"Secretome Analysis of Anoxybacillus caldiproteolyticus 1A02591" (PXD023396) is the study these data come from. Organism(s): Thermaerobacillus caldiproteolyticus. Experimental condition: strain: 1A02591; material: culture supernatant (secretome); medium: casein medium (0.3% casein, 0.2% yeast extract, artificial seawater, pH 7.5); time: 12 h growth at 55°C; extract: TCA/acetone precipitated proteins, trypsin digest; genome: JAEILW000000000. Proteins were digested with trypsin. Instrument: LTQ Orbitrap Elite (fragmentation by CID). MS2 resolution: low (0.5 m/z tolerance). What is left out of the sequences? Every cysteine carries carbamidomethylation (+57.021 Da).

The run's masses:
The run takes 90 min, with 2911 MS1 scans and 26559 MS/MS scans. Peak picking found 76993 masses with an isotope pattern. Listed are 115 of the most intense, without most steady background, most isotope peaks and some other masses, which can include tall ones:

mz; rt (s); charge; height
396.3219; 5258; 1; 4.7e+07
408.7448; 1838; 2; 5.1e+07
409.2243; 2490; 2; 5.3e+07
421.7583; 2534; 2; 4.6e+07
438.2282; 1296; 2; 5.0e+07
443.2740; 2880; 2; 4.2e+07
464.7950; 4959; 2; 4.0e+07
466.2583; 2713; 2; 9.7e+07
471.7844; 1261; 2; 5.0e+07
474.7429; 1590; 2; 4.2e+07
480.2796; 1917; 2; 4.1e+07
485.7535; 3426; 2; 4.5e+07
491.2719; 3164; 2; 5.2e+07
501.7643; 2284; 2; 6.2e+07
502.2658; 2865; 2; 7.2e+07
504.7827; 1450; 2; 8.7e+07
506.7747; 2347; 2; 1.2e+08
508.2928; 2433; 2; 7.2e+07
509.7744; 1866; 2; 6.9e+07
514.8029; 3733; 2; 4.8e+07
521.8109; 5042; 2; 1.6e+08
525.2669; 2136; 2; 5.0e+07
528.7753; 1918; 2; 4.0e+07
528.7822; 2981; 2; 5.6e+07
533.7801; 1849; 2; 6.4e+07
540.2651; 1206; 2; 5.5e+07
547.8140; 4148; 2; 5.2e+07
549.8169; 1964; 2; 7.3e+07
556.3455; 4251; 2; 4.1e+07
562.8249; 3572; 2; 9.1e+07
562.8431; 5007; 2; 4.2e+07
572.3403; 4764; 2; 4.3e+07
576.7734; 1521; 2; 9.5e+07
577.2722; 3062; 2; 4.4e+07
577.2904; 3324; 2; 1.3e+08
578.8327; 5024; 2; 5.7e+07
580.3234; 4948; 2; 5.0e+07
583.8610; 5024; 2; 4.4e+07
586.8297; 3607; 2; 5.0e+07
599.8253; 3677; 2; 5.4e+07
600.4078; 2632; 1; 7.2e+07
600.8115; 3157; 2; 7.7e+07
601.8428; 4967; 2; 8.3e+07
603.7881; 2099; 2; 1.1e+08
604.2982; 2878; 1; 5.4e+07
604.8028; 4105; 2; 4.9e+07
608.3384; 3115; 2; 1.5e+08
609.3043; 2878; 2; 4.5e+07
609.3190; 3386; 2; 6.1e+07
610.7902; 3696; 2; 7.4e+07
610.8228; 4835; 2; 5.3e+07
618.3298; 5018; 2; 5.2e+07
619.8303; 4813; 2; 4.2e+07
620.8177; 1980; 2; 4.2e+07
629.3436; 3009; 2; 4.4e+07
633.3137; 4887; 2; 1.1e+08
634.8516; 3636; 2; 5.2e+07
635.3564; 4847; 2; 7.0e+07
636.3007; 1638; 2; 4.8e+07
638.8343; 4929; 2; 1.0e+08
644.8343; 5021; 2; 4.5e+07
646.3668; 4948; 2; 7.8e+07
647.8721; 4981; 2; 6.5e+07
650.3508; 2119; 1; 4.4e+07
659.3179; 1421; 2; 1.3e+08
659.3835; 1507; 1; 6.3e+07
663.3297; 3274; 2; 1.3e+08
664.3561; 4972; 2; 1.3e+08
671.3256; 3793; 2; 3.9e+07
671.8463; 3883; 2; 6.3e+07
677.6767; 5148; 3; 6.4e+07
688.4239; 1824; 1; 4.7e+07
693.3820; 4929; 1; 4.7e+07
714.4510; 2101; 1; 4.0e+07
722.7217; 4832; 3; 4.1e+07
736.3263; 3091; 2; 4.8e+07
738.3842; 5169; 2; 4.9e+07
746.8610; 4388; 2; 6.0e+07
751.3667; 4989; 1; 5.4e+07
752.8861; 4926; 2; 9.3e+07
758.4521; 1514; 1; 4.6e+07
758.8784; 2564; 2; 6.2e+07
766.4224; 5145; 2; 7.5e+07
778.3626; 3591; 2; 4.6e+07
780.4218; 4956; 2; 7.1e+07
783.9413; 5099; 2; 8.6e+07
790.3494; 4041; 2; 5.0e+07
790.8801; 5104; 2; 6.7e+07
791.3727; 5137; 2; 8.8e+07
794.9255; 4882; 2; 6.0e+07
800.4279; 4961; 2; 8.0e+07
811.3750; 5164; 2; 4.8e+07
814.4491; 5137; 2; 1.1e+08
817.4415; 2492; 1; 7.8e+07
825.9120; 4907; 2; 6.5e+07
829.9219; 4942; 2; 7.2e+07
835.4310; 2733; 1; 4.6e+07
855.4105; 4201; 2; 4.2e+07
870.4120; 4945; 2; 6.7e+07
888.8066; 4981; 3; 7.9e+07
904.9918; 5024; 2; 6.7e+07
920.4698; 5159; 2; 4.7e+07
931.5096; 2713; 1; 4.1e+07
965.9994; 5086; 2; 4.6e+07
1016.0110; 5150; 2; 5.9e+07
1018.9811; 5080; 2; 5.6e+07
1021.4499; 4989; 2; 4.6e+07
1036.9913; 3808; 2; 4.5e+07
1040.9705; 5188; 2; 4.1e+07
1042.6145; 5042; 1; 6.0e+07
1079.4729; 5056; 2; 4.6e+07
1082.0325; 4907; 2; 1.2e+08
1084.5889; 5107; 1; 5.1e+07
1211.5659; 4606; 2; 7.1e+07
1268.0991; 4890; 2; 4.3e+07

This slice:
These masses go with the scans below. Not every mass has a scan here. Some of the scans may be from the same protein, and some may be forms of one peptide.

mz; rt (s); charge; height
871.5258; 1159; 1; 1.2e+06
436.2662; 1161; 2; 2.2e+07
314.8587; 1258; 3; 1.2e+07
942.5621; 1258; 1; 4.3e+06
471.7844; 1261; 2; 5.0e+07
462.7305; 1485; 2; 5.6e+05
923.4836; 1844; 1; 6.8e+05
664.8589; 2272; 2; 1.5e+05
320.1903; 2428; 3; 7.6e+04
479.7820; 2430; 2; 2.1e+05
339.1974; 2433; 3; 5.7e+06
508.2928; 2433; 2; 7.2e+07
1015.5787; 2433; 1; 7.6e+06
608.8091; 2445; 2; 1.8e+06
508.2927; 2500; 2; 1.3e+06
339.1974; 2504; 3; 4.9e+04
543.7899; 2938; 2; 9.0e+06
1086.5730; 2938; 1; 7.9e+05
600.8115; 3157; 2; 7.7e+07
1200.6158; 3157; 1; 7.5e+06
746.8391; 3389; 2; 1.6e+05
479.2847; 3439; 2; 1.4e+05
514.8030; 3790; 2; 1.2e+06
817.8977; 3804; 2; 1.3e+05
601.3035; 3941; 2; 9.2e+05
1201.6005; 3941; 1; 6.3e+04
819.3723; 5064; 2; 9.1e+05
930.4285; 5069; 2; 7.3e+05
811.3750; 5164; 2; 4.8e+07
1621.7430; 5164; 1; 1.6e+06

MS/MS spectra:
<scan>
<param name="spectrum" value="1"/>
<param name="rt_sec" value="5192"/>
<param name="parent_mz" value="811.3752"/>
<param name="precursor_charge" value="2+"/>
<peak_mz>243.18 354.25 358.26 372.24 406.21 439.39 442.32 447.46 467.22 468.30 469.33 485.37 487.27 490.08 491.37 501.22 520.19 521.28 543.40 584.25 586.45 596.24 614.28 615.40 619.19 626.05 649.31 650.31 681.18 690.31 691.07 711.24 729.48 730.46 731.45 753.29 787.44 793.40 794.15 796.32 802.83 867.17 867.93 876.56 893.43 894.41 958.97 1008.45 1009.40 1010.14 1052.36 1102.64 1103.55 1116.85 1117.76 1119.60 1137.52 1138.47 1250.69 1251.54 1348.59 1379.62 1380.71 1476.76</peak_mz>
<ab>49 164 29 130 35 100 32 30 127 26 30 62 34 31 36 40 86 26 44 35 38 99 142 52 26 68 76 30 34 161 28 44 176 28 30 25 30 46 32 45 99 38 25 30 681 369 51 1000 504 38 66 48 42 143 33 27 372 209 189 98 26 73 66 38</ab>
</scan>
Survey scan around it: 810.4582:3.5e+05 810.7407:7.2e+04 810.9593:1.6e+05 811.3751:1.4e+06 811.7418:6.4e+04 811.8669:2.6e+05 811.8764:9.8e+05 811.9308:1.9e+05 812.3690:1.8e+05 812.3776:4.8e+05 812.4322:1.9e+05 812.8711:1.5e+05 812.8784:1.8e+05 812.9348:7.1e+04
Interpreted peaks: 243.18 = b(2)+, 354.25 = b(3)-H2O+, 372.24 = b(3)+, 406.21 = y(4)+, 467.22 = b(4)-H2O+, 468.30 = b(4)-H2O+ iso1, 485.37 = b(4)+, 520.19 = y(5)+, 521.28 = y(5)+ iso1, 586.45 = a(5)+, 596.24 = b(5)-H2O+, 614.28 = b(5)+, 615.40 = b(5)+ iso1, 649.31 = y(6)+, 650.31 = y(6)+ iso1, 690.31 = y(12)++, 711.24 = b(6)-H2O+, 729.48 = b(6)+, 730.46 = b(6)+ iso1, 796.32 = y(7)+, 893.43 = y(8)+, 894.41 = y(8)+ iso1, 1008.45 = y(9)+, 1009.40 = y(9)+ iso1, 1102.64 = b(9)+, 1103.55 = b(9)+ iso1, 1119.60 = y(10)-H2O+, 1137.52 = y(10)+, 1138.47 = y(10)+ iso1, 1250.69 = y(11)+, 1251.54 = y(11)+ iso1, 1379.62 = y(12)+, 1380.71 = y(12)+ iso1
Suggested sequence: EIELEDPFENMGAK - near certain, 99%
From: Chaperonin GroEL (groEL, A0A7V9ZA54, Thermaerobacillus caldiproteolyticus)

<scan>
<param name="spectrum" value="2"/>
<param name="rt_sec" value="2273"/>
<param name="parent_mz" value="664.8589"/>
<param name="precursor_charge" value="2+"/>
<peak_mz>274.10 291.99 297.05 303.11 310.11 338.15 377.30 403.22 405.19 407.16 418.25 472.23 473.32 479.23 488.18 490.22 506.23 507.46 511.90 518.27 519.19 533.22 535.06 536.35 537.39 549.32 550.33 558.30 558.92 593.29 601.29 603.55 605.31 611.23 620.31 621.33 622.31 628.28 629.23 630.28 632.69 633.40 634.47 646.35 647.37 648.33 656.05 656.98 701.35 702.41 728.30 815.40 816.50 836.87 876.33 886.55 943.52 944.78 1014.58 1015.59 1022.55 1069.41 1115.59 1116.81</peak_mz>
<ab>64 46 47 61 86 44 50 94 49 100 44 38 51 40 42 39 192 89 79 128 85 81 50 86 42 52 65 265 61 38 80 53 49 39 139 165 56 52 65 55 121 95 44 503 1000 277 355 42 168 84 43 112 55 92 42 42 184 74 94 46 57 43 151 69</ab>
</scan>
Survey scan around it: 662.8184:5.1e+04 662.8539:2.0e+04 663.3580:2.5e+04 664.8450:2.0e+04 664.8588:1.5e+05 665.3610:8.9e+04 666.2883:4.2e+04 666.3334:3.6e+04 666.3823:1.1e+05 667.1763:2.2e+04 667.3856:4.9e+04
Interpreted peaks: 303.11 = y(2)+, 472.23 = y(9)++, 473.32 = y(4)+, 558.30 = y(11)++, 611.23 = b(7)-NH3+, 628.28 = b(7)+, 656.05 = precursor-H2O++, 701.35 = y(6)+, 702.41 = y(6)+ iso1, 815.40 = y(7)+, 816.50 = y(7)+ iso1, 886.55 = y(8)+, 943.52 = y(9)+, 1014.58 = y(10)+, 1015.59 = y(10)+ iso1, 1115.59 = y(11)+
Suggested sequence: NVTAGANPMGIRK - near certain, 99%
From: Chaperonin GroEL (groEL, A0A7V9ZA54, Thermaerobacillus caldiproteolyticus)

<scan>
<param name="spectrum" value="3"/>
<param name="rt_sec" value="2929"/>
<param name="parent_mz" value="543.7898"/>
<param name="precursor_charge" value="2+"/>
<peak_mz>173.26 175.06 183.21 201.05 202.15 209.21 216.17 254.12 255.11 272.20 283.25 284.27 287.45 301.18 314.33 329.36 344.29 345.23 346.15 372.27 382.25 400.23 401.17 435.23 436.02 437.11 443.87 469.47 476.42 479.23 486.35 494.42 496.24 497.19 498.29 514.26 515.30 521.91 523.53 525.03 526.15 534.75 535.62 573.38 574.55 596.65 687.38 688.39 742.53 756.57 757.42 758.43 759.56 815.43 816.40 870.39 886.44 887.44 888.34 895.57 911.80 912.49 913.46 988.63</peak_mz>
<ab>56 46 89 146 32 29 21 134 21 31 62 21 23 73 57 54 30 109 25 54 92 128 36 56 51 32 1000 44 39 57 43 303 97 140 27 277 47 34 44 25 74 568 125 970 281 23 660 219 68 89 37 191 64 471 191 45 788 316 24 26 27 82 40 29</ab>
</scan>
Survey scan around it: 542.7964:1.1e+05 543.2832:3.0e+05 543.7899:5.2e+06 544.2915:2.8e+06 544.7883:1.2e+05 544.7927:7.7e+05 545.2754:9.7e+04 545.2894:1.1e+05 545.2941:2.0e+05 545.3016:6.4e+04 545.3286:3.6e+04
Interpreted peaks: 173.26 = a(2)+, 175.06 = y(1)+, 183.21 = b(2)-H2O+, 201.05 = b(2)+, 254.12 = b(3)-H2O+, 272.20 = b(3)+, 301.18 = a(4)+, 344.29 = y(6)++, 345.23 = y(3)+, 372.27 = a(5)+, 382.25 = b(5)-H2O+, 400.23 = b(5)+, 401.17 = b(5)+ iso1, 443.87 = y(9)++, 476.42 = y(4)+, 494.42 = y(10)++, 496.24 = b(6)-H2O+, 497.19 = b(6)-NH3+, 498.29 = b(6)-NH3+ iso1, 514.26 = b(6)+, 515.30 = b(6)+ iso1, 534.75 = precursor-H2O++, 573.38 = y(5)+, 574.55 = y(5)+ iso1, 687.38 = y(6)+, 688.39 = y(6)+ iso1, 758.43 = y(7)+, 759.56 = y(7)+ iso1, 815.43 = y(8)+, 816.40 = y(8)+ iso1, 886.44 = y(9)+, 887.44 = y(9)+ iso1, 912.49 = b(10)+, 913.46 = b(10)+ iso1
Suggested sequence: VTAGANPMGIR - near certain, 99%
From: Chaperonin GroEL (groEL, A0A7V9ZA54, Thermaerobacillus caldiproteolyticus)

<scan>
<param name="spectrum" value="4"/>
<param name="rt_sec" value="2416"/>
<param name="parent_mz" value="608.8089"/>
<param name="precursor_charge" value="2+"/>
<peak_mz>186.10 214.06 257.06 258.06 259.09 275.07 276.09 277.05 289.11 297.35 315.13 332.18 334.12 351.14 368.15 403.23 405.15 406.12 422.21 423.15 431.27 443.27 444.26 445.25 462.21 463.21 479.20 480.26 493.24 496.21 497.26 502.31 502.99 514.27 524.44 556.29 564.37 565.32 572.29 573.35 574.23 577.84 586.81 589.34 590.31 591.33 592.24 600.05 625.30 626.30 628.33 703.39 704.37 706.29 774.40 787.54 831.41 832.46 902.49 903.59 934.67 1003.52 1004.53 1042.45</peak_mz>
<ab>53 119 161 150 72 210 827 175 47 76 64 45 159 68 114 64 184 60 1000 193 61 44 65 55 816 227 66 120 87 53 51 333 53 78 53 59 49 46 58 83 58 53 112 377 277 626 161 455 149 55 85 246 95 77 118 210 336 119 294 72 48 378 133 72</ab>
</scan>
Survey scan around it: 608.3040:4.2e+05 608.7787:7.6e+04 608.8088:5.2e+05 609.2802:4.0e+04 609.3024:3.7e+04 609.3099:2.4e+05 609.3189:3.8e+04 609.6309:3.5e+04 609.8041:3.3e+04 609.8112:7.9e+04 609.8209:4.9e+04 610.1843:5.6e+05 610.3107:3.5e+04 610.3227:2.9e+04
Relative to scan 2, the neutral mass is about 112.10 Da lighter. Recurring here: that scan's b(7)+. Moved by the same mass: scan 2's y(6)+ to 589.34 (y(5)+ here), y(7)+ to 703.39 (y(6)+ here), y(8)+ to 774.40 (y(7)+ here), y(9)+ to 831.41 (y(8)+ here), y(10)+ to 902.49 (y(9)+ here).
Interpreted peaks: 186.10 = a(2)+, 214.06 = b(2)+, 315.13 = b(3)+, 368.15 = b(4)-H2O+, 443.27 = b(5)+, 493.24 = y(10)-H2O++, 496.21 = b(6)-H2O+, 502.31 = y(10)++, 514.27 = b(6)+, 572.29 = y(5)-NH3+, 589.34 = y(5)+, 600.05 = precursor-H2O++, 628.33 = b(7)+, 703.39 = y(6)+, 704.37 = y(6)+ iso1, 774.40 = y(7)+, 831.41 = y(8)+, 832.46 = y(8)+ iso1, 902.49 = y(9)+, 903.59 = y(9)+ iso1, 1003.52 = y(10)+, 1004.53 = y(10)+ iso1, 1042.45 = b(11)+
Suggested sequence: NVTAGANPM(ox)GIR - near certain, 99%
From: Chaperonin GroEL (groEL, A0A7V9ZA54, Thermaerobacillus caldiproteolyticus)

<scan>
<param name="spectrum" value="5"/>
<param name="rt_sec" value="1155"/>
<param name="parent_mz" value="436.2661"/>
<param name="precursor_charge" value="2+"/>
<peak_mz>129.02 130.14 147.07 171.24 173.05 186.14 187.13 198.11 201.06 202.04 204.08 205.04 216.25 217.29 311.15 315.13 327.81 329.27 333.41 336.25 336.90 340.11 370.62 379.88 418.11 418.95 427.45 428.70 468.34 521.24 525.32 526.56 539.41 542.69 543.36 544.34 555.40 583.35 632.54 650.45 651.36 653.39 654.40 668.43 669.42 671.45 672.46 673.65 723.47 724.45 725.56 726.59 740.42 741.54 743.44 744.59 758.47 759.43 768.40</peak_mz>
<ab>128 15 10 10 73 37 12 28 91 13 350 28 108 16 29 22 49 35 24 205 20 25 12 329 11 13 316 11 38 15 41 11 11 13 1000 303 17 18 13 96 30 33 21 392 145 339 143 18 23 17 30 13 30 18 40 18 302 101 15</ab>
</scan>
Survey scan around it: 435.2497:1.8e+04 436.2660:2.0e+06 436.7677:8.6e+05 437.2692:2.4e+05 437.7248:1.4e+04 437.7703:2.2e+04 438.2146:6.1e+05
Interpreted peaks: 129.02 = y(1)-H2O+, 173.05 = a(2)+, 186.14 = y(2)-H2O+, 201.06 = b(2)+, 204.08 = y(2)+, 311.15 = b(3)-H2O+, 315.13 = y(3)-H2O+, 329.27 = b(3)+, 336.25 = y(6)++, 379.88 = y(7)++, 427.45 = precursor-H2O++, 525.32 = y(5)-H2O+, 543.36 = y(5)+, 544.34 = y(5)+ iso1, 650.45 = b(6)-H2O+, 653.39 = y(6)-H2O+, 668.43 = b(6)+, 669.42 = b(6)+ iso1, 671.45 = y(6)+, 672.46 = y(6)+ iso1, 725.56 = b(7)+, 726.59 = b(7)+ iso1, 740.42 = y(7)-H2O+, 758.47 = y(7)+, 759.43 = y(7)+ iso1
Suggested sequence: ISKPIEGK - near certain, 99%
From: Chaperonin GroEL (groEL, A0A7V9ZA54, Thermaerobacillus caldiproteolyticus)

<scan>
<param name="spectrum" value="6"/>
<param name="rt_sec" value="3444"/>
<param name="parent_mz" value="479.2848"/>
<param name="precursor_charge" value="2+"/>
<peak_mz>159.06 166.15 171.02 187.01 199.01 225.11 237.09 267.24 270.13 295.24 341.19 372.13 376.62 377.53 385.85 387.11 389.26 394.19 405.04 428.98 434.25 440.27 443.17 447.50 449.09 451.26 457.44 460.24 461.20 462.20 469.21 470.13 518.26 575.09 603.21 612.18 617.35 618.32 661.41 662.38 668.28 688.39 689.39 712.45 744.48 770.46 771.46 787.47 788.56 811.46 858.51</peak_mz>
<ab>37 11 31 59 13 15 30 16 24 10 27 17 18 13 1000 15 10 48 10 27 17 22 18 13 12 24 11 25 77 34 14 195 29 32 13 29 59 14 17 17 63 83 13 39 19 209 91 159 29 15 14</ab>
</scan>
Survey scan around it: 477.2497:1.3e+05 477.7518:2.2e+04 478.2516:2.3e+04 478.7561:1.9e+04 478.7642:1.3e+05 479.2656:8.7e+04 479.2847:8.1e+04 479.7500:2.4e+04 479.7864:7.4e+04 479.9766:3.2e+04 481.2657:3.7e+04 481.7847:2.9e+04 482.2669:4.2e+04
Interpreted peaks: 171.02 = b(2)+, 270.13 = b(3)+, 341.19 = b(4)+, 394.19 = y(7)++, 440.27 = b(5)+, 470.13 = precursor-H2O++, 518.26 = y(4)+, 617.35 = y(5)+, 618.32 = y(5)+ iso1, 688.39 = y(6)+, 689.39 = y(6)+ iso1, 770.46 = y(7)-NH3+, 771.46 = y(7)-NH3+ iso1, 787.47 = y(7)+, 788.56 = y(7)+ iso1
Suggested sequence: VAVAVEELK - near certain, 99%
From: Chaperonin GroEL (groEL, A0A7V9ZA54, Thermaerobacillus caldiproteolyticus)

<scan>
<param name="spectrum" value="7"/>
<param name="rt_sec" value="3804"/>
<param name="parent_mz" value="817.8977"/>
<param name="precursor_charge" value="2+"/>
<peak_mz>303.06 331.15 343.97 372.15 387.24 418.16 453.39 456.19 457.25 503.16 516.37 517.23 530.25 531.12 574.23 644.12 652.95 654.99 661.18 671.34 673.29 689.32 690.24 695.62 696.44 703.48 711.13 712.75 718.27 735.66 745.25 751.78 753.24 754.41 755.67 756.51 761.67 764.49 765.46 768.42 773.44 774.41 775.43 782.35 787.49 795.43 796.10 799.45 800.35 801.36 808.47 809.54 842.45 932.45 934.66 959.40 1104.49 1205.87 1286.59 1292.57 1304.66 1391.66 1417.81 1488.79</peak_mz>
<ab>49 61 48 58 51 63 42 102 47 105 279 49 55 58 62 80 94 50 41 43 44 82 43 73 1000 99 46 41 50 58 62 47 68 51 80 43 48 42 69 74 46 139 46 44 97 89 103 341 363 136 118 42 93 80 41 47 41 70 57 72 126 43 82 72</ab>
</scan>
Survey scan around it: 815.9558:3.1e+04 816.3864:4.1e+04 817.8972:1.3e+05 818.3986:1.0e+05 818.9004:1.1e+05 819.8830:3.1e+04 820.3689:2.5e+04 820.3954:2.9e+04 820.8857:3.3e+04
Interpreted peaks: 331.15 = b(3)+, 530.25 = a(6)+, 673.29 = b(7)+, 703.48 = y(7)+, 787.49 = y(8)-NH3+, 932.45 = b(10)+, 1104.49 = b(12)+, 1286.59 = b(14)-H2O+, 1304.66 = b(14)+ or y(14)+, 1417.81 = b(15)+, 1488.79 = b(16)+
Suggested sequence: TNDVAGDGTTTATVLAQ - likely, 65%
From: Chaperonin GroEL (groEL, A0A7V9ZA54, Thermaerobacillus caldiproteolyticus), if the peptide is right

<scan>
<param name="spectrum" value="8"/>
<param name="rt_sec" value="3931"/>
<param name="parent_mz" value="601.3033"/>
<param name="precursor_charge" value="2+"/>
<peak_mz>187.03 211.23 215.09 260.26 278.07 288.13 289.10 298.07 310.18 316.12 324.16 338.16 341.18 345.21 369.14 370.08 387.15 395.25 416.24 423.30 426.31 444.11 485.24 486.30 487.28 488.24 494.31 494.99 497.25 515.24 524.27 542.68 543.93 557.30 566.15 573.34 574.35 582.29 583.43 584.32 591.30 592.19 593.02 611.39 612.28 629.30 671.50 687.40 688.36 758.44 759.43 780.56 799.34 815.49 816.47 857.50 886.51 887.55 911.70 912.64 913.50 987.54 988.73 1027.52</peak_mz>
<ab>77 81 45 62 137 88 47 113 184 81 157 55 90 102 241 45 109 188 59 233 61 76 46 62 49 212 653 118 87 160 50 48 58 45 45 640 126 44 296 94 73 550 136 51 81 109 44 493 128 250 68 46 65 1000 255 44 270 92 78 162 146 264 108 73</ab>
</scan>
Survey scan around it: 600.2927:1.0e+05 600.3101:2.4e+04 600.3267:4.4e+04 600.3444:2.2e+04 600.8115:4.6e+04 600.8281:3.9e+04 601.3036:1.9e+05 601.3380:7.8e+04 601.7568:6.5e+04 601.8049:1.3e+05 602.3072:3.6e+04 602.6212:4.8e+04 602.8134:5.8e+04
Relative to scan 3, this peptide measures about 115.03 Da heavier. Shared peaks include scan 3's y(3)+, y(5)+, y(6)+, y(7)+, y(8)+, y(9)+ and y(10)++. Moved by the same mass: that scan's b(2)+ to 316.12 (b(3)+ here), b(3)+ to 387.15 (b(4)+ here), b(5)+ to 515.24 (b(6)+ here), b(6)+ to 629.30 (b(7)+ here), b(10)+ to 1027.52 (b(11)+ here).
Interpreted peaks: 215.09 = b(2)+, 288.13 = a(3)+ or y(2)+, 298.07 = b(3)-H2O+, 316.12 = b(3)+, 345.21 = y(3)+, 369.14 = b(4)-H2O+, 370.08 = b(4)-H2O+ iso1, 387.15 = b(4)+, 416.24 = a(5)+, 426.31 = b(5)-H2O+, 494.31 = y(10)++, 497.25 = b(6)-H2O+, 515.24 = b(6)+, 543.93 = y(11)++, 573.34 = y(5)+, 574.35 = y(5)+ iso1, 592.19 = precursor-H2O++, 611.39 = b(7)-H2O+, 612.28 = b(7)-NH3+, 629.30 = b(7)+, 687.40 = y(6)+, 688.36 = y(6)+ iso1, 758.44 = y(7)+, 759.43 = y(7)+ iso1, 815.49 = y(8)+, 816.47 = y(8)+ iso1, 857.50 = b(9)+, 886.51 = y(9)+, 887.55 = y(9)+ iso1, 987.54 = y(10)+, 988.73 = y(10)+ iso1, 1027.52 = b(11)+
Suggested sequence: N(deam)VTAGANPMGIR - near certain, 98%
From: Chaperonin GroEL (groEL, A0A7V9ZA54, Thermaerobacillus caldiproteolyticus)

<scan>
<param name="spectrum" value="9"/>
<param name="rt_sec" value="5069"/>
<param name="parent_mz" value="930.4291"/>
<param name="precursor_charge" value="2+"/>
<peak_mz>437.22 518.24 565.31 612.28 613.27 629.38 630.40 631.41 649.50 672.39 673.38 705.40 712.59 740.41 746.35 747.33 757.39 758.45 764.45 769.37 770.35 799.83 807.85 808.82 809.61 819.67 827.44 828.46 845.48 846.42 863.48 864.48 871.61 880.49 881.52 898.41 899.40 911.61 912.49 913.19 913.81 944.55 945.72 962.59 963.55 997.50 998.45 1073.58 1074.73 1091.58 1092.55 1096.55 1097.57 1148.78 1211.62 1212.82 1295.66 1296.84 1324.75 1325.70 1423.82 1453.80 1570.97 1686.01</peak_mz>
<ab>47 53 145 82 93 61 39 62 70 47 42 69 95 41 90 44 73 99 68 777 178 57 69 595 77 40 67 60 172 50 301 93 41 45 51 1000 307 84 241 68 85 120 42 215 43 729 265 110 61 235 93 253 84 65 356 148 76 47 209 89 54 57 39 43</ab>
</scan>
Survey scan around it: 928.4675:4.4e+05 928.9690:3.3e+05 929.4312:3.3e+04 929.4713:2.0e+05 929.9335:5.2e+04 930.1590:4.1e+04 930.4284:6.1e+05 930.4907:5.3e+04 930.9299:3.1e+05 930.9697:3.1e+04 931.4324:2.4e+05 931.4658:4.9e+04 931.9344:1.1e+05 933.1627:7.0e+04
Interpreted peaks: 437.22 = y(3)+, 518.24 = b(5)-H2O+, 565.31 = y(4)+, 631.41 = b(6)-H2O+, 649.50 = b(6)+, 746.35 = b(7)-H2O+, 764.45 = b(7)+, 769.37 = y(6)+, 770.35 = y(6)+ iso1, 845.48 = b(8)-H2O+, 846.42 = b(8)-H2O+ iso1, 863.48 = b(8)+, 864.48 = b(8)+ iso1, 880.49 = y(7)-H2O+, 881.52 = y(7)-NH3+, 898.41 = y(7)+, 899.40 = y(7)+ iso1, 944.55 = b(9)-H2O+, 945.72 = b(9)-H2O+ iso1, 962.59 = b(9)+, 963.55 = b(9)+ iso1, 997.50 = y(8)+, 998.45 = y(8)+ iso1, 1073.58 = b(10)-H2O+, 1074.73 = b(10)-H2O+ iso1, 1091.58 = b(10)+, 1092.55 = b(10)+ iso1, 1096.55 = y(9)+, 1097.57 = y(9)+ iso1, 1211.62 = y(10)+, 1212.82 = y(10)+ iso1, 1295.66 = b(12)+, 1296.84 = b(12)+ iso1, 1324.75 = y(11)+, 1325.70 = y(11)+ iso1, 1423.82 = b(13)+, 1453.80 = y(12)+
Suggested sequence: GFTTELDVVEGM(ox)QFDR - near certain, 99%
From: Chaperonin GroEL (groEL, A0A7V9ZA54, Thermaerobacillus caldiproteolyticus)

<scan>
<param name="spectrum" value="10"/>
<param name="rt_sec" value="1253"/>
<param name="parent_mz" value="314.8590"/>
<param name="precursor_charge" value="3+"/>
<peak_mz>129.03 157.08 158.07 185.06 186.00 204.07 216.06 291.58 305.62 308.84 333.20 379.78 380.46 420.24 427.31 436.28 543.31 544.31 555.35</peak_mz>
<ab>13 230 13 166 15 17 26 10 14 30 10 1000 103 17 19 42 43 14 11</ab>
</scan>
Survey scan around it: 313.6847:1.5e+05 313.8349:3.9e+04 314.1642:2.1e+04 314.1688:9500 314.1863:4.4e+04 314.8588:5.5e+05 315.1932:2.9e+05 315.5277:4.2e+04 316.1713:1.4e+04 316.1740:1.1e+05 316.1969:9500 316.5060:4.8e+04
Interpreted peaks: 157.08 = a(2)+, 185.06 = b(2)+, 308.84 = precursor-H2O+++, 379.78 = y(7)++, 436.28 = y(8)++, 543.31 = y(5)+, 544.31 = y(5)+ iso1
Suggested sequence: AISKPIEGK - near certain, 99%
From: Chaperonin GroEL (groEL, A0A7V9ZA54, Thermaerobacillus caldiproteolyticus)

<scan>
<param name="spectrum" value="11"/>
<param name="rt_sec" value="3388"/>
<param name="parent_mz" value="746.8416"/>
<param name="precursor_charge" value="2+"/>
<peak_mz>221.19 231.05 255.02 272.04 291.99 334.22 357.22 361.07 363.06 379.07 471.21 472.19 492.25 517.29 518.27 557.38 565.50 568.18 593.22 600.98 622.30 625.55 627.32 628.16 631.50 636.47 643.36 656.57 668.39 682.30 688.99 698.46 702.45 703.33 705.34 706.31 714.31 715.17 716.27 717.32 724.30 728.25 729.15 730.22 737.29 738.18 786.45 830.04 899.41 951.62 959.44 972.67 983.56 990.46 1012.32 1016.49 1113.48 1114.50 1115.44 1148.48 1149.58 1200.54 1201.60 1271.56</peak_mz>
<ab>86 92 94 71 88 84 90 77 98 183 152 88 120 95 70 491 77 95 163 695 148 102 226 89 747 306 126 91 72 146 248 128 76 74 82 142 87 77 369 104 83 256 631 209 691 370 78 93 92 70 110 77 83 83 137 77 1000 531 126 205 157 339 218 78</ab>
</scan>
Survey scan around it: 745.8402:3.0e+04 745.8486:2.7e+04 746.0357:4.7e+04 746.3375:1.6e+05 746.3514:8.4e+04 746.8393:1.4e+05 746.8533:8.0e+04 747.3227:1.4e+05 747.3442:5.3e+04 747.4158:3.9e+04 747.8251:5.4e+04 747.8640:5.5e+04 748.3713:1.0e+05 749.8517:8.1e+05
Interpreted peaks: 221.19 = b(2)+, 291.99 = b(3)+, 361.07 = b(4)-H2O+, 379.07 = b(4)+, 492.25 = y(4)+, 557.38 = y(9)++, 593.22 = y(5)+, 600.98 = y(10)++, 636.47 = y(11)++, 706.31 = y(6)+, 737.29 = precursor-H2O++, 786.45 = b(7)+, 899.41 = b(8)+, 1016.49 = y(8)+, 1113.48 = y(9)+, 1114.50 = y(9)+ iso1, 1115.44 = b(10)+, 1200.54 = y(10)+, 1201.60 = y(10)+ iso1, 1271.56 = y(11)+
Suggested sequence: GYASPYM(ox)ITDTEK at M+1 - near certain, 99%
From: Chaperonin GroEL (groEL, A0A7V9ZA54, Thermaerobacillus caldiproteolyticus)

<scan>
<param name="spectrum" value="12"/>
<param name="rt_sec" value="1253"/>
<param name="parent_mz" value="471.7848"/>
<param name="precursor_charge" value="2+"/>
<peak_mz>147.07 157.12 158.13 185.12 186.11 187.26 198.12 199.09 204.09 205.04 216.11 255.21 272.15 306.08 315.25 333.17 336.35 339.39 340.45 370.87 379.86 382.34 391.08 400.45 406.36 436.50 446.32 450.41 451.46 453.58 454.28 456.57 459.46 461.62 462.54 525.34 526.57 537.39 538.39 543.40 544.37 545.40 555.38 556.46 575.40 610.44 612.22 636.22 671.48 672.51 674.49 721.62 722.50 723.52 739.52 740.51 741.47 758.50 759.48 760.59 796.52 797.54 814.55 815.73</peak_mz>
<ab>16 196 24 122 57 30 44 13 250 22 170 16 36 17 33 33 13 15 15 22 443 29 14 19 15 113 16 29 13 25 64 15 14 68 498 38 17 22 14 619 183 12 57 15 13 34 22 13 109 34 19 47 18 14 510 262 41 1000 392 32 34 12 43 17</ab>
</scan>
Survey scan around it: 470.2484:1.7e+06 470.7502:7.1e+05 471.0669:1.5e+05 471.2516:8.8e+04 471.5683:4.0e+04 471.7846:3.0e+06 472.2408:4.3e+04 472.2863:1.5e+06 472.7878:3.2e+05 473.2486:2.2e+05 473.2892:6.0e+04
The same neutral mass as scan 10, at another charge and at about the same time. Shared peaks include scan 10's b(2)+, y(5)+, y(7)++ and y(8)++.
Interpreted peaks: 157.12 = a(2)+, 185.12 = b(2)+, 204.09 = y(2)+, 315.25 = y(3)-H2O+, 333.17 = y(3)+, 379.86 = y(7)++, 382.34 = b(4)-H2O+, 436.50 = y(8)++, 462.54 = precursor-H2O++, 525.34 = y(5)-H2O+, 543.40 = y(5)+, 544.37 = y(5)+ iso1, 610.44 = b(6)+, 671.48 = y(6)+, 672.51 = y(6)+ iso1, 721.62 = b(7)-H2O+, 739.52 = b(7)+, 758.50 = y(7)+, 759.48 = y(7)+ iso1, 796.52 = b(8)+, 797.54 = b(8)+ iso1
Suggested sequence: AISKPIEGK - near certain, 99%
From: Chaperonin GroEL (groEL, A0A7V9ZA54, Thermaerobacillus caldiproteolyticus)

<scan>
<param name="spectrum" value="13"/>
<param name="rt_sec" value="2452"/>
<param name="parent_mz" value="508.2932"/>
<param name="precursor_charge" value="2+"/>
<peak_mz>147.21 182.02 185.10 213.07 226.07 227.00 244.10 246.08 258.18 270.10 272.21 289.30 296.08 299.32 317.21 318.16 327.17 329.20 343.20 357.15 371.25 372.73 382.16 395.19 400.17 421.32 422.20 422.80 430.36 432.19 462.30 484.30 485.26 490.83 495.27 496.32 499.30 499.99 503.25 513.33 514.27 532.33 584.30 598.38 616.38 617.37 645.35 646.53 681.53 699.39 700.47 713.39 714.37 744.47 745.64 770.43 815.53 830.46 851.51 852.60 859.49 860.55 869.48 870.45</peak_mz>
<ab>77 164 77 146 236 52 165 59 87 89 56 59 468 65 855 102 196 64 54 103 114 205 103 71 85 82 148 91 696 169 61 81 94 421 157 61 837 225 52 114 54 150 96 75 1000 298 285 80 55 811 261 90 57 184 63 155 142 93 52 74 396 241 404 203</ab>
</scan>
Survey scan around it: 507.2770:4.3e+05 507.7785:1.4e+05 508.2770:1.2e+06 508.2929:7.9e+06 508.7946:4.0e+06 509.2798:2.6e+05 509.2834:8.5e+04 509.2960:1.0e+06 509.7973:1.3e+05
Interpreted peaks: 147.21 = y(1)+, 244.10 = a(3)+, 246.08 = y(2)+, 272.21 = b(3)+, 317.21 = y(3)+, 372.73 = y(7)++, 382.16 = b(4)-H2O+, 400.17 = b(4)+, 430.36 = y(8)++, 432.19 = y(4)+, 495.27 = b(5)-H2O+, 499.30 = precursor-H2O++, 503.25 = y(5)+, 513.33 = b(5)+, 584.30 = b(6)+, 598.38 = y(6)-H2O+, 616.38 = y(6)+, 617.37 = y(6)+ iso1, 699.39 = b(7)+, 700.47 = b(7)+ iso1, 744.47 = y(7)+, 745.64 = y(7)+ iso1, 770.43 = b(8)+, 851.51 = b(9)-H2O+, 852.60 = b(9)-NH3+, 859.49 = y(8)+, 860.55 = y(8)+ iso1, 869.48 = b(9)+, 870.45 = b(9)+ iso1
Suggested sequence: GVDKLADAVK - near certain, 99%
From: Chaperonin GroEL (groEL, A0A7V9ZA54, Thermaerobacillus caldiproteolyticus)

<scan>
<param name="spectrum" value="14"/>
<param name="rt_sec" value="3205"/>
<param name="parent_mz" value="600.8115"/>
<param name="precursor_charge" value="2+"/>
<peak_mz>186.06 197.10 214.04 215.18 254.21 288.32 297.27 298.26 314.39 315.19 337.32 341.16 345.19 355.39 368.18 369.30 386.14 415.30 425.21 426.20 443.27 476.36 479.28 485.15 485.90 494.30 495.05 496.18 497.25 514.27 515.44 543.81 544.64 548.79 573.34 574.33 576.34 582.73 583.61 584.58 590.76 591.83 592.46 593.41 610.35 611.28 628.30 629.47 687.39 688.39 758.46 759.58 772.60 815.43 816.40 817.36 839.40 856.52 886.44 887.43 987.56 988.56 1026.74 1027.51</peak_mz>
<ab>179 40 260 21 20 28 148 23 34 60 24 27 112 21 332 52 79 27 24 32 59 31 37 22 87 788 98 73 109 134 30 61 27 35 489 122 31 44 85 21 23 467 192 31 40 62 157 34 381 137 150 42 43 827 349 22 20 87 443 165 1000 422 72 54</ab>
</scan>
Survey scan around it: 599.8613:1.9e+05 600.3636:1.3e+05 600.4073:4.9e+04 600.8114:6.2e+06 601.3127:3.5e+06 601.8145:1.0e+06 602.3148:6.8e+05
Relative to scan 8, the neutral mass is about 0.98 Da lighter. The peaks in common include scan 8's y(5)+, y(6)+, y(7)+, y(8)+, y(9)+, y(10)+, y(10)++ and y(11)++.
Interpreted peaks: 186.06 = a(2)+, 197.10 = b(2)-NH3+, 214.04 = b(2)+, 288.32 = y(2)+, 297.27 = b(3)-H2O+, 315.19 = b(3)+, 345.19 = y(3)+, 368.18 = b(4)-H2O+, 386.14 = b(4)+, 415.30 = a(5)+, 425.21 = b(5)-H2O+, 426.20 = b(5)-NH3+, 443.27 = b(5)+, 476.36 = y(4)+, 494.30 = y(10)++, 497.25 = b(6)-NH3+, 514.27 = b(6)+, 515.44 = b(6)+ iso1, 543.81 = y(11)++, 573.34 = y(5)+, 574.33 = y(5)+ iso1, 591.83 = precursor-H2O++, 610.35 = b(7)-H2O+, 611.28 = b(7)-NH3+, 628.30 = b(7)+, 629.47 = b(7)+ iso1, 687.39 = y(6)+, 688.39 = y(6)+ iso1, 758.46 = y(7)+, 759.58 = y(7)+ iso1, 815.43 = y(8)+, 816.40 = y(8)+ iso1, 839.40 = b(9)-NH3+, 856.52 = b(9)+, 886.44 = y(9)+, 887.43 = y(9)+ iso1, 987.56 = y(10)+, 988.56 = y(10)+ iso1
Suggested sequence: NVTAGANPMGIR - near certain, 99%
From: Chaperonin GroEL (groEL, A0A7V9ZA54, Thermaerobacillus caldiproteolyticus)

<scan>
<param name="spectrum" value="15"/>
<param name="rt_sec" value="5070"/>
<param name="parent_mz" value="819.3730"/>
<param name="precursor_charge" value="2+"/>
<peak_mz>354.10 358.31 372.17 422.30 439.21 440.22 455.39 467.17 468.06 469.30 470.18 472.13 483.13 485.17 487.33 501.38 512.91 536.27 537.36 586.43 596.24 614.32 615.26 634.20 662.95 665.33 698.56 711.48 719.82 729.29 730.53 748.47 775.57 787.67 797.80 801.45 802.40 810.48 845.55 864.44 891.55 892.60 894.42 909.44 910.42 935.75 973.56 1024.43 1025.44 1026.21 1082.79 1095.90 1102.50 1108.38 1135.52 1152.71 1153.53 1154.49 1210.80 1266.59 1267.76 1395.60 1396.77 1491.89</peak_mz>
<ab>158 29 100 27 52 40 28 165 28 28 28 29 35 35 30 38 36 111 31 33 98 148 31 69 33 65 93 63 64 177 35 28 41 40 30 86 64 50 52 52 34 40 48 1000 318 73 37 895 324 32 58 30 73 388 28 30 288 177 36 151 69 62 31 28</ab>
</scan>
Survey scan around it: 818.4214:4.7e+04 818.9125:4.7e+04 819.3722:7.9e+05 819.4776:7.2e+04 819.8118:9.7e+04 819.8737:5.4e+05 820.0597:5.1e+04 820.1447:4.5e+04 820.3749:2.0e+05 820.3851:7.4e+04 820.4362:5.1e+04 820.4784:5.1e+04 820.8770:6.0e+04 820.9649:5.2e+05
Relative to scan 1, the neutral mass is about 16.00 Da heavier. Recurring here: that scan's b(3)+, b(4)+, b(5)+, b(6)+ and b(9)+. Moved by the same mass: that scan's y(4)+ to 422.30, y(5)+ to 536.27, y(6)+ to 665.33, y(8)+ to 909.44, y(9)+ to 1024.43.
Interpreted peaks: 354.10 = b(3)-H2O+, 372.17 = b(3)+, 422.30 = y(4)+, 455.39 = y(8)++, 467.17 = b(4)-H2O+, 468.06 = b(4)-H2O+ iso1, 485.17 = b(4)+, 512.91 = y(9)++, 536.27 = y(5)+, 537.36 = y(5)+ iso1, 586.43 = a(5)+, 596.24 = b(5)-H2O+, 614.32 = b(5)+, 615.26 = b(5)+ iso1, 665.33 = y(6)+, 698.56 = y(12)++, 711.48 = b(6)-H2O+, 729.29 = b(6)+, 810.48 = precursor-H2O++, 909.44 = y(8)+, 910.42 = y(8)+ iso1, 973.56 = b(8)+, 1024.43 = y(9)+, 1025.44 = y(9)+ iso1, 1102.50 = b(9)+, 1135.52 = y(10)-H2O+, 1153.53 = y(10)+, 1154.49 = y(10)+ iso1, 1266.59 = y(11)+, 1267.76 = y(11)+ iso1, 1395.60 = y(12)+, 1396.77 = y(12)+ iso1
Suggested sequence: EIELEDPFENM(ox)GAK - near certain, 99%
From: Chaperonin GroEL (groEL, A0A7V9ZA54, Thermaerobacillus caldiproteolyticus)

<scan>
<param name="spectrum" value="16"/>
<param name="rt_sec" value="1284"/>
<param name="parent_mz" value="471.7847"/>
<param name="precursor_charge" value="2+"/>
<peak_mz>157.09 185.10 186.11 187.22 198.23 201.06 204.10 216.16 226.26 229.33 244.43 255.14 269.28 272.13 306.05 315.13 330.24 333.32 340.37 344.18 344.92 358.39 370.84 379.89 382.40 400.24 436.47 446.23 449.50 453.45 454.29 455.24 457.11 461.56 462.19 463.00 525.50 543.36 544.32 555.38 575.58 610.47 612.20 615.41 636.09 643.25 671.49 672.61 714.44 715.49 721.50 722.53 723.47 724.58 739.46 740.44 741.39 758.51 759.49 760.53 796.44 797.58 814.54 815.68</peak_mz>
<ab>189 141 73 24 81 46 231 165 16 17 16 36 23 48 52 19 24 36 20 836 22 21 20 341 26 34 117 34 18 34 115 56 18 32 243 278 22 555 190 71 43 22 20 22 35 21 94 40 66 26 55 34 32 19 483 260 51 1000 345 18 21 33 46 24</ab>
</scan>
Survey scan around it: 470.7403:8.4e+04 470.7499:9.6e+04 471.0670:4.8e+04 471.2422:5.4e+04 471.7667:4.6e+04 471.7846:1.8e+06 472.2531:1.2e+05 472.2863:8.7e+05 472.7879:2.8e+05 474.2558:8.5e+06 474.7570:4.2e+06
Same precursor as scan 12. Recurring here: that scan's b(8)+, y(2)+, y(3)+, y(5)+, y(6)+, y(7)+, y(7)++ and y(8)++.
Interpreted peaks: 157.09 = a(2)+, 185.10 = b(2)+, 204.10 = y(2)+, 333.32 = y(3)+, 379.89 = y(7)++, 400.24 = b(4)+, 436.47 = y(8)++, 446.23 = y(4)+, 463.00 = precursor-H2O++, 543.36 = y(5)+, 544.32 = y(5)+ iso1, 610.47 = b(6)+, 671.49 = y(6)+, 672.61 = y(6)+ iso1, 721.50 = b(7)-H2O+, 739.46 = b(7)+, 758.51 = y(7)+, 759.49 = y(7)+ iso1, 796.44 = b(8)+
Suggested sequence: AISKPIEGK - near certain, 99%
From: Chaperonin GroEL (groEL, A0A7V9ZA54, Thermaerobacillus caldiproteolyticus)

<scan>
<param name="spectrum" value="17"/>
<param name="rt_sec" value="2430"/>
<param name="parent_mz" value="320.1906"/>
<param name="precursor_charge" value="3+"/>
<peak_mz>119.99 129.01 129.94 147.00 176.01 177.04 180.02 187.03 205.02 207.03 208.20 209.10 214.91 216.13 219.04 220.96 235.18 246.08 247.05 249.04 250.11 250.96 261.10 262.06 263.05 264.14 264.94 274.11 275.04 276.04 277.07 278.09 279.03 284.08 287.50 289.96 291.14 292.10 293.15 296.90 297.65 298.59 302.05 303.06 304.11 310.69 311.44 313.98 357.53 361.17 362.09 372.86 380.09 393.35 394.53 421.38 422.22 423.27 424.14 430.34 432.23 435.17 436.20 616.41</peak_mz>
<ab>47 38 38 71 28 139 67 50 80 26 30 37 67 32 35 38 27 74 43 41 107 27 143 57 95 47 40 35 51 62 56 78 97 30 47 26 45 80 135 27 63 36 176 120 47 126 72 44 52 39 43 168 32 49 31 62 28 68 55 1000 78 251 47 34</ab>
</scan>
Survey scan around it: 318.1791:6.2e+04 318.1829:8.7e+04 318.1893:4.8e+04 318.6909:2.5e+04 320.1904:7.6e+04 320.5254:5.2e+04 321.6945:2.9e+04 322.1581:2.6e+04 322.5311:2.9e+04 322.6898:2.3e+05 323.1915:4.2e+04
Against scan 13, this peptide measures about 57.02 Da lighter. Recurring here: that scan's y(1)+, y(2)+, y(4)+, y(7)++ and y(8)++.
Interpreted peaks: 147.00 = y(1)+, 246.08 = y(2)+, 372.86 = y(7)++, 430.34 = y(8)++, 432.23 = y(4)+
Suggested sequence: VDKLADAVK - near certain, 98%
From: Chaperonin GroEL (groEL, A0A7V9ZA54, Thermaerobacillus caldiproteolyticus)

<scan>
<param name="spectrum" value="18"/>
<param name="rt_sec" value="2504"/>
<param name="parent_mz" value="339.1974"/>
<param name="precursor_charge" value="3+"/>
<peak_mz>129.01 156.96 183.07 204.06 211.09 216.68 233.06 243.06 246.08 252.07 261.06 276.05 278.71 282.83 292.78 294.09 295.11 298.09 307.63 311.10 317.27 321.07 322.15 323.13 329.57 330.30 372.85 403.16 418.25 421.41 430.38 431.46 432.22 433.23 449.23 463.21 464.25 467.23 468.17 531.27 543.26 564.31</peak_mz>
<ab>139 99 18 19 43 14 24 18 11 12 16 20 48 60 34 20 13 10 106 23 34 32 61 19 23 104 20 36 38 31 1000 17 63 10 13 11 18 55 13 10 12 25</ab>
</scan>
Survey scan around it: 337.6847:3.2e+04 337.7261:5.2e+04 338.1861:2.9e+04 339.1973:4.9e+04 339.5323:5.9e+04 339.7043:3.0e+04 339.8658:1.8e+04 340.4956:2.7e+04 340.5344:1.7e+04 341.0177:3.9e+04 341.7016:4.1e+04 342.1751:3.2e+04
The same neutral mass as scan 13, in a different charge state. The peaks in common include scan 13's y(3)+, y(4)+ and y(8)++.
Interpreted peaks: 129.01 = a(2)+ or y(1)-H2O+, 156.96 = b(2)+, 292.78 = b(6)++, 317.27 = y(3)+, 430.38 = y(8)++, 432.22 = y(4)+, 433.23 = y(4)+ iso1
Suggested sequence: GVDKLADAVK - near certain, 99%
From: Chaperonin GroEL (groEL, A0A7V9ZA54, Thermaerobacillus caldiproteolyticus)

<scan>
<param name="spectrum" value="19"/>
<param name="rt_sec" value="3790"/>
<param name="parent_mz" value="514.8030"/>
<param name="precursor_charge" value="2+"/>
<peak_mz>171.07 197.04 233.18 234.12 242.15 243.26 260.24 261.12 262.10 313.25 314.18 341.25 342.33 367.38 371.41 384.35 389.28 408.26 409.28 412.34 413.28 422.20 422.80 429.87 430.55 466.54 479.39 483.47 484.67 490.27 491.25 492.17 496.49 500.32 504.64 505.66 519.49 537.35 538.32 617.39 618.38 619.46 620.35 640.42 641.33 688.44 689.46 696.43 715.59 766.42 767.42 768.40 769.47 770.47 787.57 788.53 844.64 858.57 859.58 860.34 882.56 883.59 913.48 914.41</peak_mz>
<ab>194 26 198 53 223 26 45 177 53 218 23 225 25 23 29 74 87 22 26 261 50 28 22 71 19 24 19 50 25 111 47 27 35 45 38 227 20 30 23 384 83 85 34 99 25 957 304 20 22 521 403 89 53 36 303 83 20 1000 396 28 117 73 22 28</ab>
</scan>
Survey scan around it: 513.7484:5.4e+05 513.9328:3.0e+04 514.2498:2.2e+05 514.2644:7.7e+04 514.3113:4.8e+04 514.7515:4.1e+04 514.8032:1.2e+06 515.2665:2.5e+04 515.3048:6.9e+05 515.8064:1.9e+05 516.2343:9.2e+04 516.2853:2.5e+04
Relative to scan 6, this peptide measures about 71.04 Da heavier. Shared peaks include that scan's y(5)+, y(6)+ and y(7)+. Shifted by that mass, divided by the ion's charge: that scan's b(2)+ to 242.15 (b(3)+ here), b(3)+ to 341.25 (b(4)+ here), b(4)+ to 412.34 (b(5)+ here), y(7)++ to 429.87 (y(8)++ here).
Interpreted peaks: 171.07 = b(2)+, 242.15 = b(3)+, 260.24 = y(2)+, 313.25 = a(4)+, 341.25 = b(4)+, 384.35 = a(5)+, 389.28 = y(3)+, 412.34 = b(5)+, 413.28 = b(5)+ iso1, 429.87 = y(8)++, 500.32 = y(4)-H2O+, 505.66 = precursor-H2O++, 617.39 = y(5)+, 618.38 = y(5)+ iso1, 640.42 = b(7)+, 641.33 = b(7)+ iso1, 688.44 = y(6)+, 689.46 = y(6)+ iso1, 787.57 = y(7)+, 788.53 = y(7)+ iso1, 858.57 = y(8)+, 859.58 = y(8)+ iso1, 882.56 = b(9)+, 883.59 = b(9)+ iso1
Suggested sequence: AVAVAVEELK - near certain, 99%
From: Chaperonin GroEL (groEL, A0A7V9ZA54, Thermaerobacillus caldiproteolyticus)

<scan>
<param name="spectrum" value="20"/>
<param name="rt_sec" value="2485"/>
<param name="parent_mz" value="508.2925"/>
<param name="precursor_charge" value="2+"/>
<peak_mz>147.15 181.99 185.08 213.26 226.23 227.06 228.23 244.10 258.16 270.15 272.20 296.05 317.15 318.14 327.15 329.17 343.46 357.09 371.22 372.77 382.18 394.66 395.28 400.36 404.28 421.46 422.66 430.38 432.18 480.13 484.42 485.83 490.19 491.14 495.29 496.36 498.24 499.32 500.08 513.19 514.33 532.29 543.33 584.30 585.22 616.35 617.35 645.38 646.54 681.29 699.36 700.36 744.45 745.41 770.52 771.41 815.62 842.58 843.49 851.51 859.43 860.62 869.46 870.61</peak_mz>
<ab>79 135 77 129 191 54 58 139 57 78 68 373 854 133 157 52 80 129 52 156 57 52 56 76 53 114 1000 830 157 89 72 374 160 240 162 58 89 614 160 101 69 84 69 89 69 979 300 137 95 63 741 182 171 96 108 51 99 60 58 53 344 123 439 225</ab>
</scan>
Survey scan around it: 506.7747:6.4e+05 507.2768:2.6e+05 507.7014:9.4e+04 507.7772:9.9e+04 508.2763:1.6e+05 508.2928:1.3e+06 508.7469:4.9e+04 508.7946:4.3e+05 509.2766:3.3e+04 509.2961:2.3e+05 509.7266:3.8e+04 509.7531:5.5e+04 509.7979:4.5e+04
Same neutral mass as scan 18, at another charge and at about the same time. Shared peaks include scan 18's y(3)+, y(4)+ and y(8)++.
Interpreted peaks: 147.15 = y(1)+, 228.23 = y(2)-H2O+, 244.10 = a(3)+, 272.20 = b(3)+, 317.15 = y(3)+, 372.77 = y(7)++, 382.18 = b(4)-H2O+, 430.38 = y(8)++, 432.18 = y(4)+, 495.29 = b(5)-H2O+, 499.32 = precursor-H2O++, 513.19 = b(5)+, 584.30 = b(6)+, 616.35 = y(6)+, 617.35 = y(6)+ iso1, 681.29 = b(7)-H2O+, 699.36 = b(7)+, 700.36 = b(7)+ iso1, 744.45 = y(7)+, 745.41 = y(7)+ iso1, 770.52 = b(8)+, 771.41 = b(8)+ iso1, 851.51 = b(9)-H2O+, 859.43 = y(8)+, 860.62 = y(8)+ iso1, 869.46 = b(9)+, 870.61 = b(9)+ iso1
Suggested sequence: GVDKLADAVK - near certain, 99%
From: Chaperonin GroEL (groEL, A0A7V9ZA54, Thermaerobacillus caldiproteolyticus)

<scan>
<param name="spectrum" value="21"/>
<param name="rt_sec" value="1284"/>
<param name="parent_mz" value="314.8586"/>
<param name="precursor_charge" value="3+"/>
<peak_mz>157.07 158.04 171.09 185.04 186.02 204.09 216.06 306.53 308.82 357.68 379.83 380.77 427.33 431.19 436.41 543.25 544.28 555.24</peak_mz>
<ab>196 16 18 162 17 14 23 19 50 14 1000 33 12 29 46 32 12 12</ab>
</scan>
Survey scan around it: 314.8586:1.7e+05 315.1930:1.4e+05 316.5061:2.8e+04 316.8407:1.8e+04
The same neutral mass as scan 16, at another charge and at about the same time. Recurring here: that scan's b(2)+, y(5)+, y(7)++ and y(8)++.
Interpreted peaks: 157.07 = a(2)+, 185.04 = b(2)+, 308.82 = precursor-H2O+++, 379.83 = y(7)++, 436.41 = y(8)++, 543.25 = y(5)+, 544.28 = y(5)+ iso1
Suggested sequence: AISKPIEGK - near certain, 99%
From: Chaperonin GroEL (groEL, A0A7V9ZA54, Thermaerobacillus caldiproteolyticus)

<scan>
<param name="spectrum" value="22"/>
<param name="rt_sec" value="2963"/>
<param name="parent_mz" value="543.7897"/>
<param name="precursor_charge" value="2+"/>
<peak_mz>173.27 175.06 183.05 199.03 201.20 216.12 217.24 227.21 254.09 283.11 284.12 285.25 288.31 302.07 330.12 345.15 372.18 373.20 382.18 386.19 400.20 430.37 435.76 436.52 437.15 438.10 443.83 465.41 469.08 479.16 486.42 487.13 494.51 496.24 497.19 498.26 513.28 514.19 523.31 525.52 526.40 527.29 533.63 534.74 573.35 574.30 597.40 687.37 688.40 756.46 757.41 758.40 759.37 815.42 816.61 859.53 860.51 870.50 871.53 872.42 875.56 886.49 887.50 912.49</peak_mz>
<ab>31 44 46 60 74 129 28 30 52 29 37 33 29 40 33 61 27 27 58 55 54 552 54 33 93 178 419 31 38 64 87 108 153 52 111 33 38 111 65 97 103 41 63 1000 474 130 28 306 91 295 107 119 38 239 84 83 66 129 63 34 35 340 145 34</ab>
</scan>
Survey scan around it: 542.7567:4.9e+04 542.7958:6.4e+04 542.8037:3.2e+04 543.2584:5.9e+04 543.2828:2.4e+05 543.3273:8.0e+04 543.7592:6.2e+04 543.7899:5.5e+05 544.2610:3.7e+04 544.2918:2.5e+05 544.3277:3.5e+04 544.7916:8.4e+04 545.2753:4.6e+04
The same precursor as scan 3. Recurring here: that scan's y(3)+, y(5)+, y(6)+, y(7)+, y(8)+, y(9)+, y(9)++ and y(10)++.
Interpreted peaks: 175.06 = y(1)+, 183.05 = b(2)-H2O+, 201.20 = b(2)+, 254.09 = b(3)-H2O+, 288.31 = y(2)+, 345.15 = y(3)+, 382.18 = b(5)-H2O+, 400.20 = b(5)+, 443.83 = y(9)++, 494.51 = y(10)++, 496.24 = b(6)-H2O+, 497.19 = b(6)-NH3+, 498.26 = b(6)-NH3+ iso1, 514.19 = b(6)+, 534.74 = precursor-H2O++, 573.35 = y(5)+, 574.30 = y(5)+ iso1, 687.37 = y(6)+, 688.40 = y(6)+ iso1, 758.40 = y(7)+, 759.37 = y(7)+ iso1, 815.42 = y(8)+, 816.61 = y(8)+ iso1, 886.49 = y(9)+, 887.50 = y(9)+ iso1, 912.49 = b(10)+
Suggested sequence: VTAGANPMGIR - near certain, 99%
From: Chaperonin GroEL (groEL, A0A7V9ZA54, Thermaerobacillus caldiproteolyticus)

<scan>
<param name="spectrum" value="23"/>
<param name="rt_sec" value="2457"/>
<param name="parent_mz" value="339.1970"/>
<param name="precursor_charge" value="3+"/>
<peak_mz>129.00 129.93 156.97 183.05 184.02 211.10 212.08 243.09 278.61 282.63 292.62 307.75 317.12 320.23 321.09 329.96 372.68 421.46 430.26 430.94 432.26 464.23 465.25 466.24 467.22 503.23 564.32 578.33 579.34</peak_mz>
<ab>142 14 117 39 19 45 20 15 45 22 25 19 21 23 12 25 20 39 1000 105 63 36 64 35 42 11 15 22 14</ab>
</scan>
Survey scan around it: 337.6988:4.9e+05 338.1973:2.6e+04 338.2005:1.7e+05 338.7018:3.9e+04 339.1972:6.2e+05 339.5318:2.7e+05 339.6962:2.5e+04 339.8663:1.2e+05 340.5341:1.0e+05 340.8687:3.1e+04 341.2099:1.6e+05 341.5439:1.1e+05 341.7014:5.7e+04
The same precursor as scan 18. The peaks in common include that scan's b(2)+, b(6)++, y(3)+, y(4)+ and y(8)++.
Interpreted peaks: 129.00 = a(2)+ or y(1)-H2O+, 156.97 = b(2)+, 292.62 = b(6)++, 317.12 = y(3)+, 372.68 = y(7)++, 430.26 = y(8)++, 432.26 = y(4)+, 503.23 = y(5)+
Suggested sequence: GVDKLADAVK - near certain, 99%
From: Chaperonin GroEL (groEL, A0A7V9ZA54, Thermaerobacillus caldiproteolyticus)

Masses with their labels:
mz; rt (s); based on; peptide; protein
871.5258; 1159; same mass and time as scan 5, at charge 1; ISKPIEGK; groEL
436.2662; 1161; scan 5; ISKPIEGK; groEL
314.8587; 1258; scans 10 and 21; AISKPIEGK; groEL
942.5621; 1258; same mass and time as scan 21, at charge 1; AISKPIEGK; groEL
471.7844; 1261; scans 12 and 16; AISKPIEGK; groEL
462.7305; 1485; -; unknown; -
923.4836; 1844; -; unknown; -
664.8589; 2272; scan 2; NVTAGANPMGIRK; groEL
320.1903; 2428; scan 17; VDKLADAVK; groEL
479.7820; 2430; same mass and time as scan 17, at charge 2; VDKLADAVK; groEL
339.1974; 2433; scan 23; GVDKLADAVK; groEL
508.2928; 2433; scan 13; GVDKLADAVK; groEL
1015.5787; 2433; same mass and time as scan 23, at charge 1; GVDKLADAVK; groEL
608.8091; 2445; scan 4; NVTAGANPM(ox)GIR; groEL
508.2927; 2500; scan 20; GVDKLADAVK; groEL
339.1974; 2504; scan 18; GVDKLADAVK; groEL
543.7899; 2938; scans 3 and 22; VTAGANPMGIR; groEL
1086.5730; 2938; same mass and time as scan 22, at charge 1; VTAGANPMGIR; groEL
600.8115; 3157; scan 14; NVTAGANPMGIR; groEL
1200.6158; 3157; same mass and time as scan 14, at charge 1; NVTAGANPMGIR; groEL
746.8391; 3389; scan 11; GYASPYM(ox)ITDTEK at M+1; groEL
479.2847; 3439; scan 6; VAVAVEELK; groEL
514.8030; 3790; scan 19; AVAVAVEELK; groEL
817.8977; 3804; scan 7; TNDVAGDGTTTATVLAQ (uncertain); groEL, if the peptide is right
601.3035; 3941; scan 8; N(deam)VTAGANPMGIR; groEL
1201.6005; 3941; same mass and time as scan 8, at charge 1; N(deam)VTAGANPMGIR; groEL
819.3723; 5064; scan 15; EIELEDPFENM(ox)GAK; groEL
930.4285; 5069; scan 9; GFTTELDVVEGM(ox)QFDR; groEL
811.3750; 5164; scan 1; EIELEDPFENMGAK; groEL
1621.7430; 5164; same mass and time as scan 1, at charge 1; EIELEDPFENMGAK; groEL

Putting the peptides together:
- Scans 1, 2, 3, 4, 5, 6, 8, 9, 10, 11, 12, 13, 14, 15, 16, 17, 18, 19, 20, 21, 22 and 23: 12 peptides of Chaperonin GroEL (groEL, A0A7V9ZA54, Thermaerobacillus caldiproteolyticus). These scans cover residues 18-27, 58-71, 105-117, 122-140 and 180-208 of its 540 residues. Scan 7 may belong here too.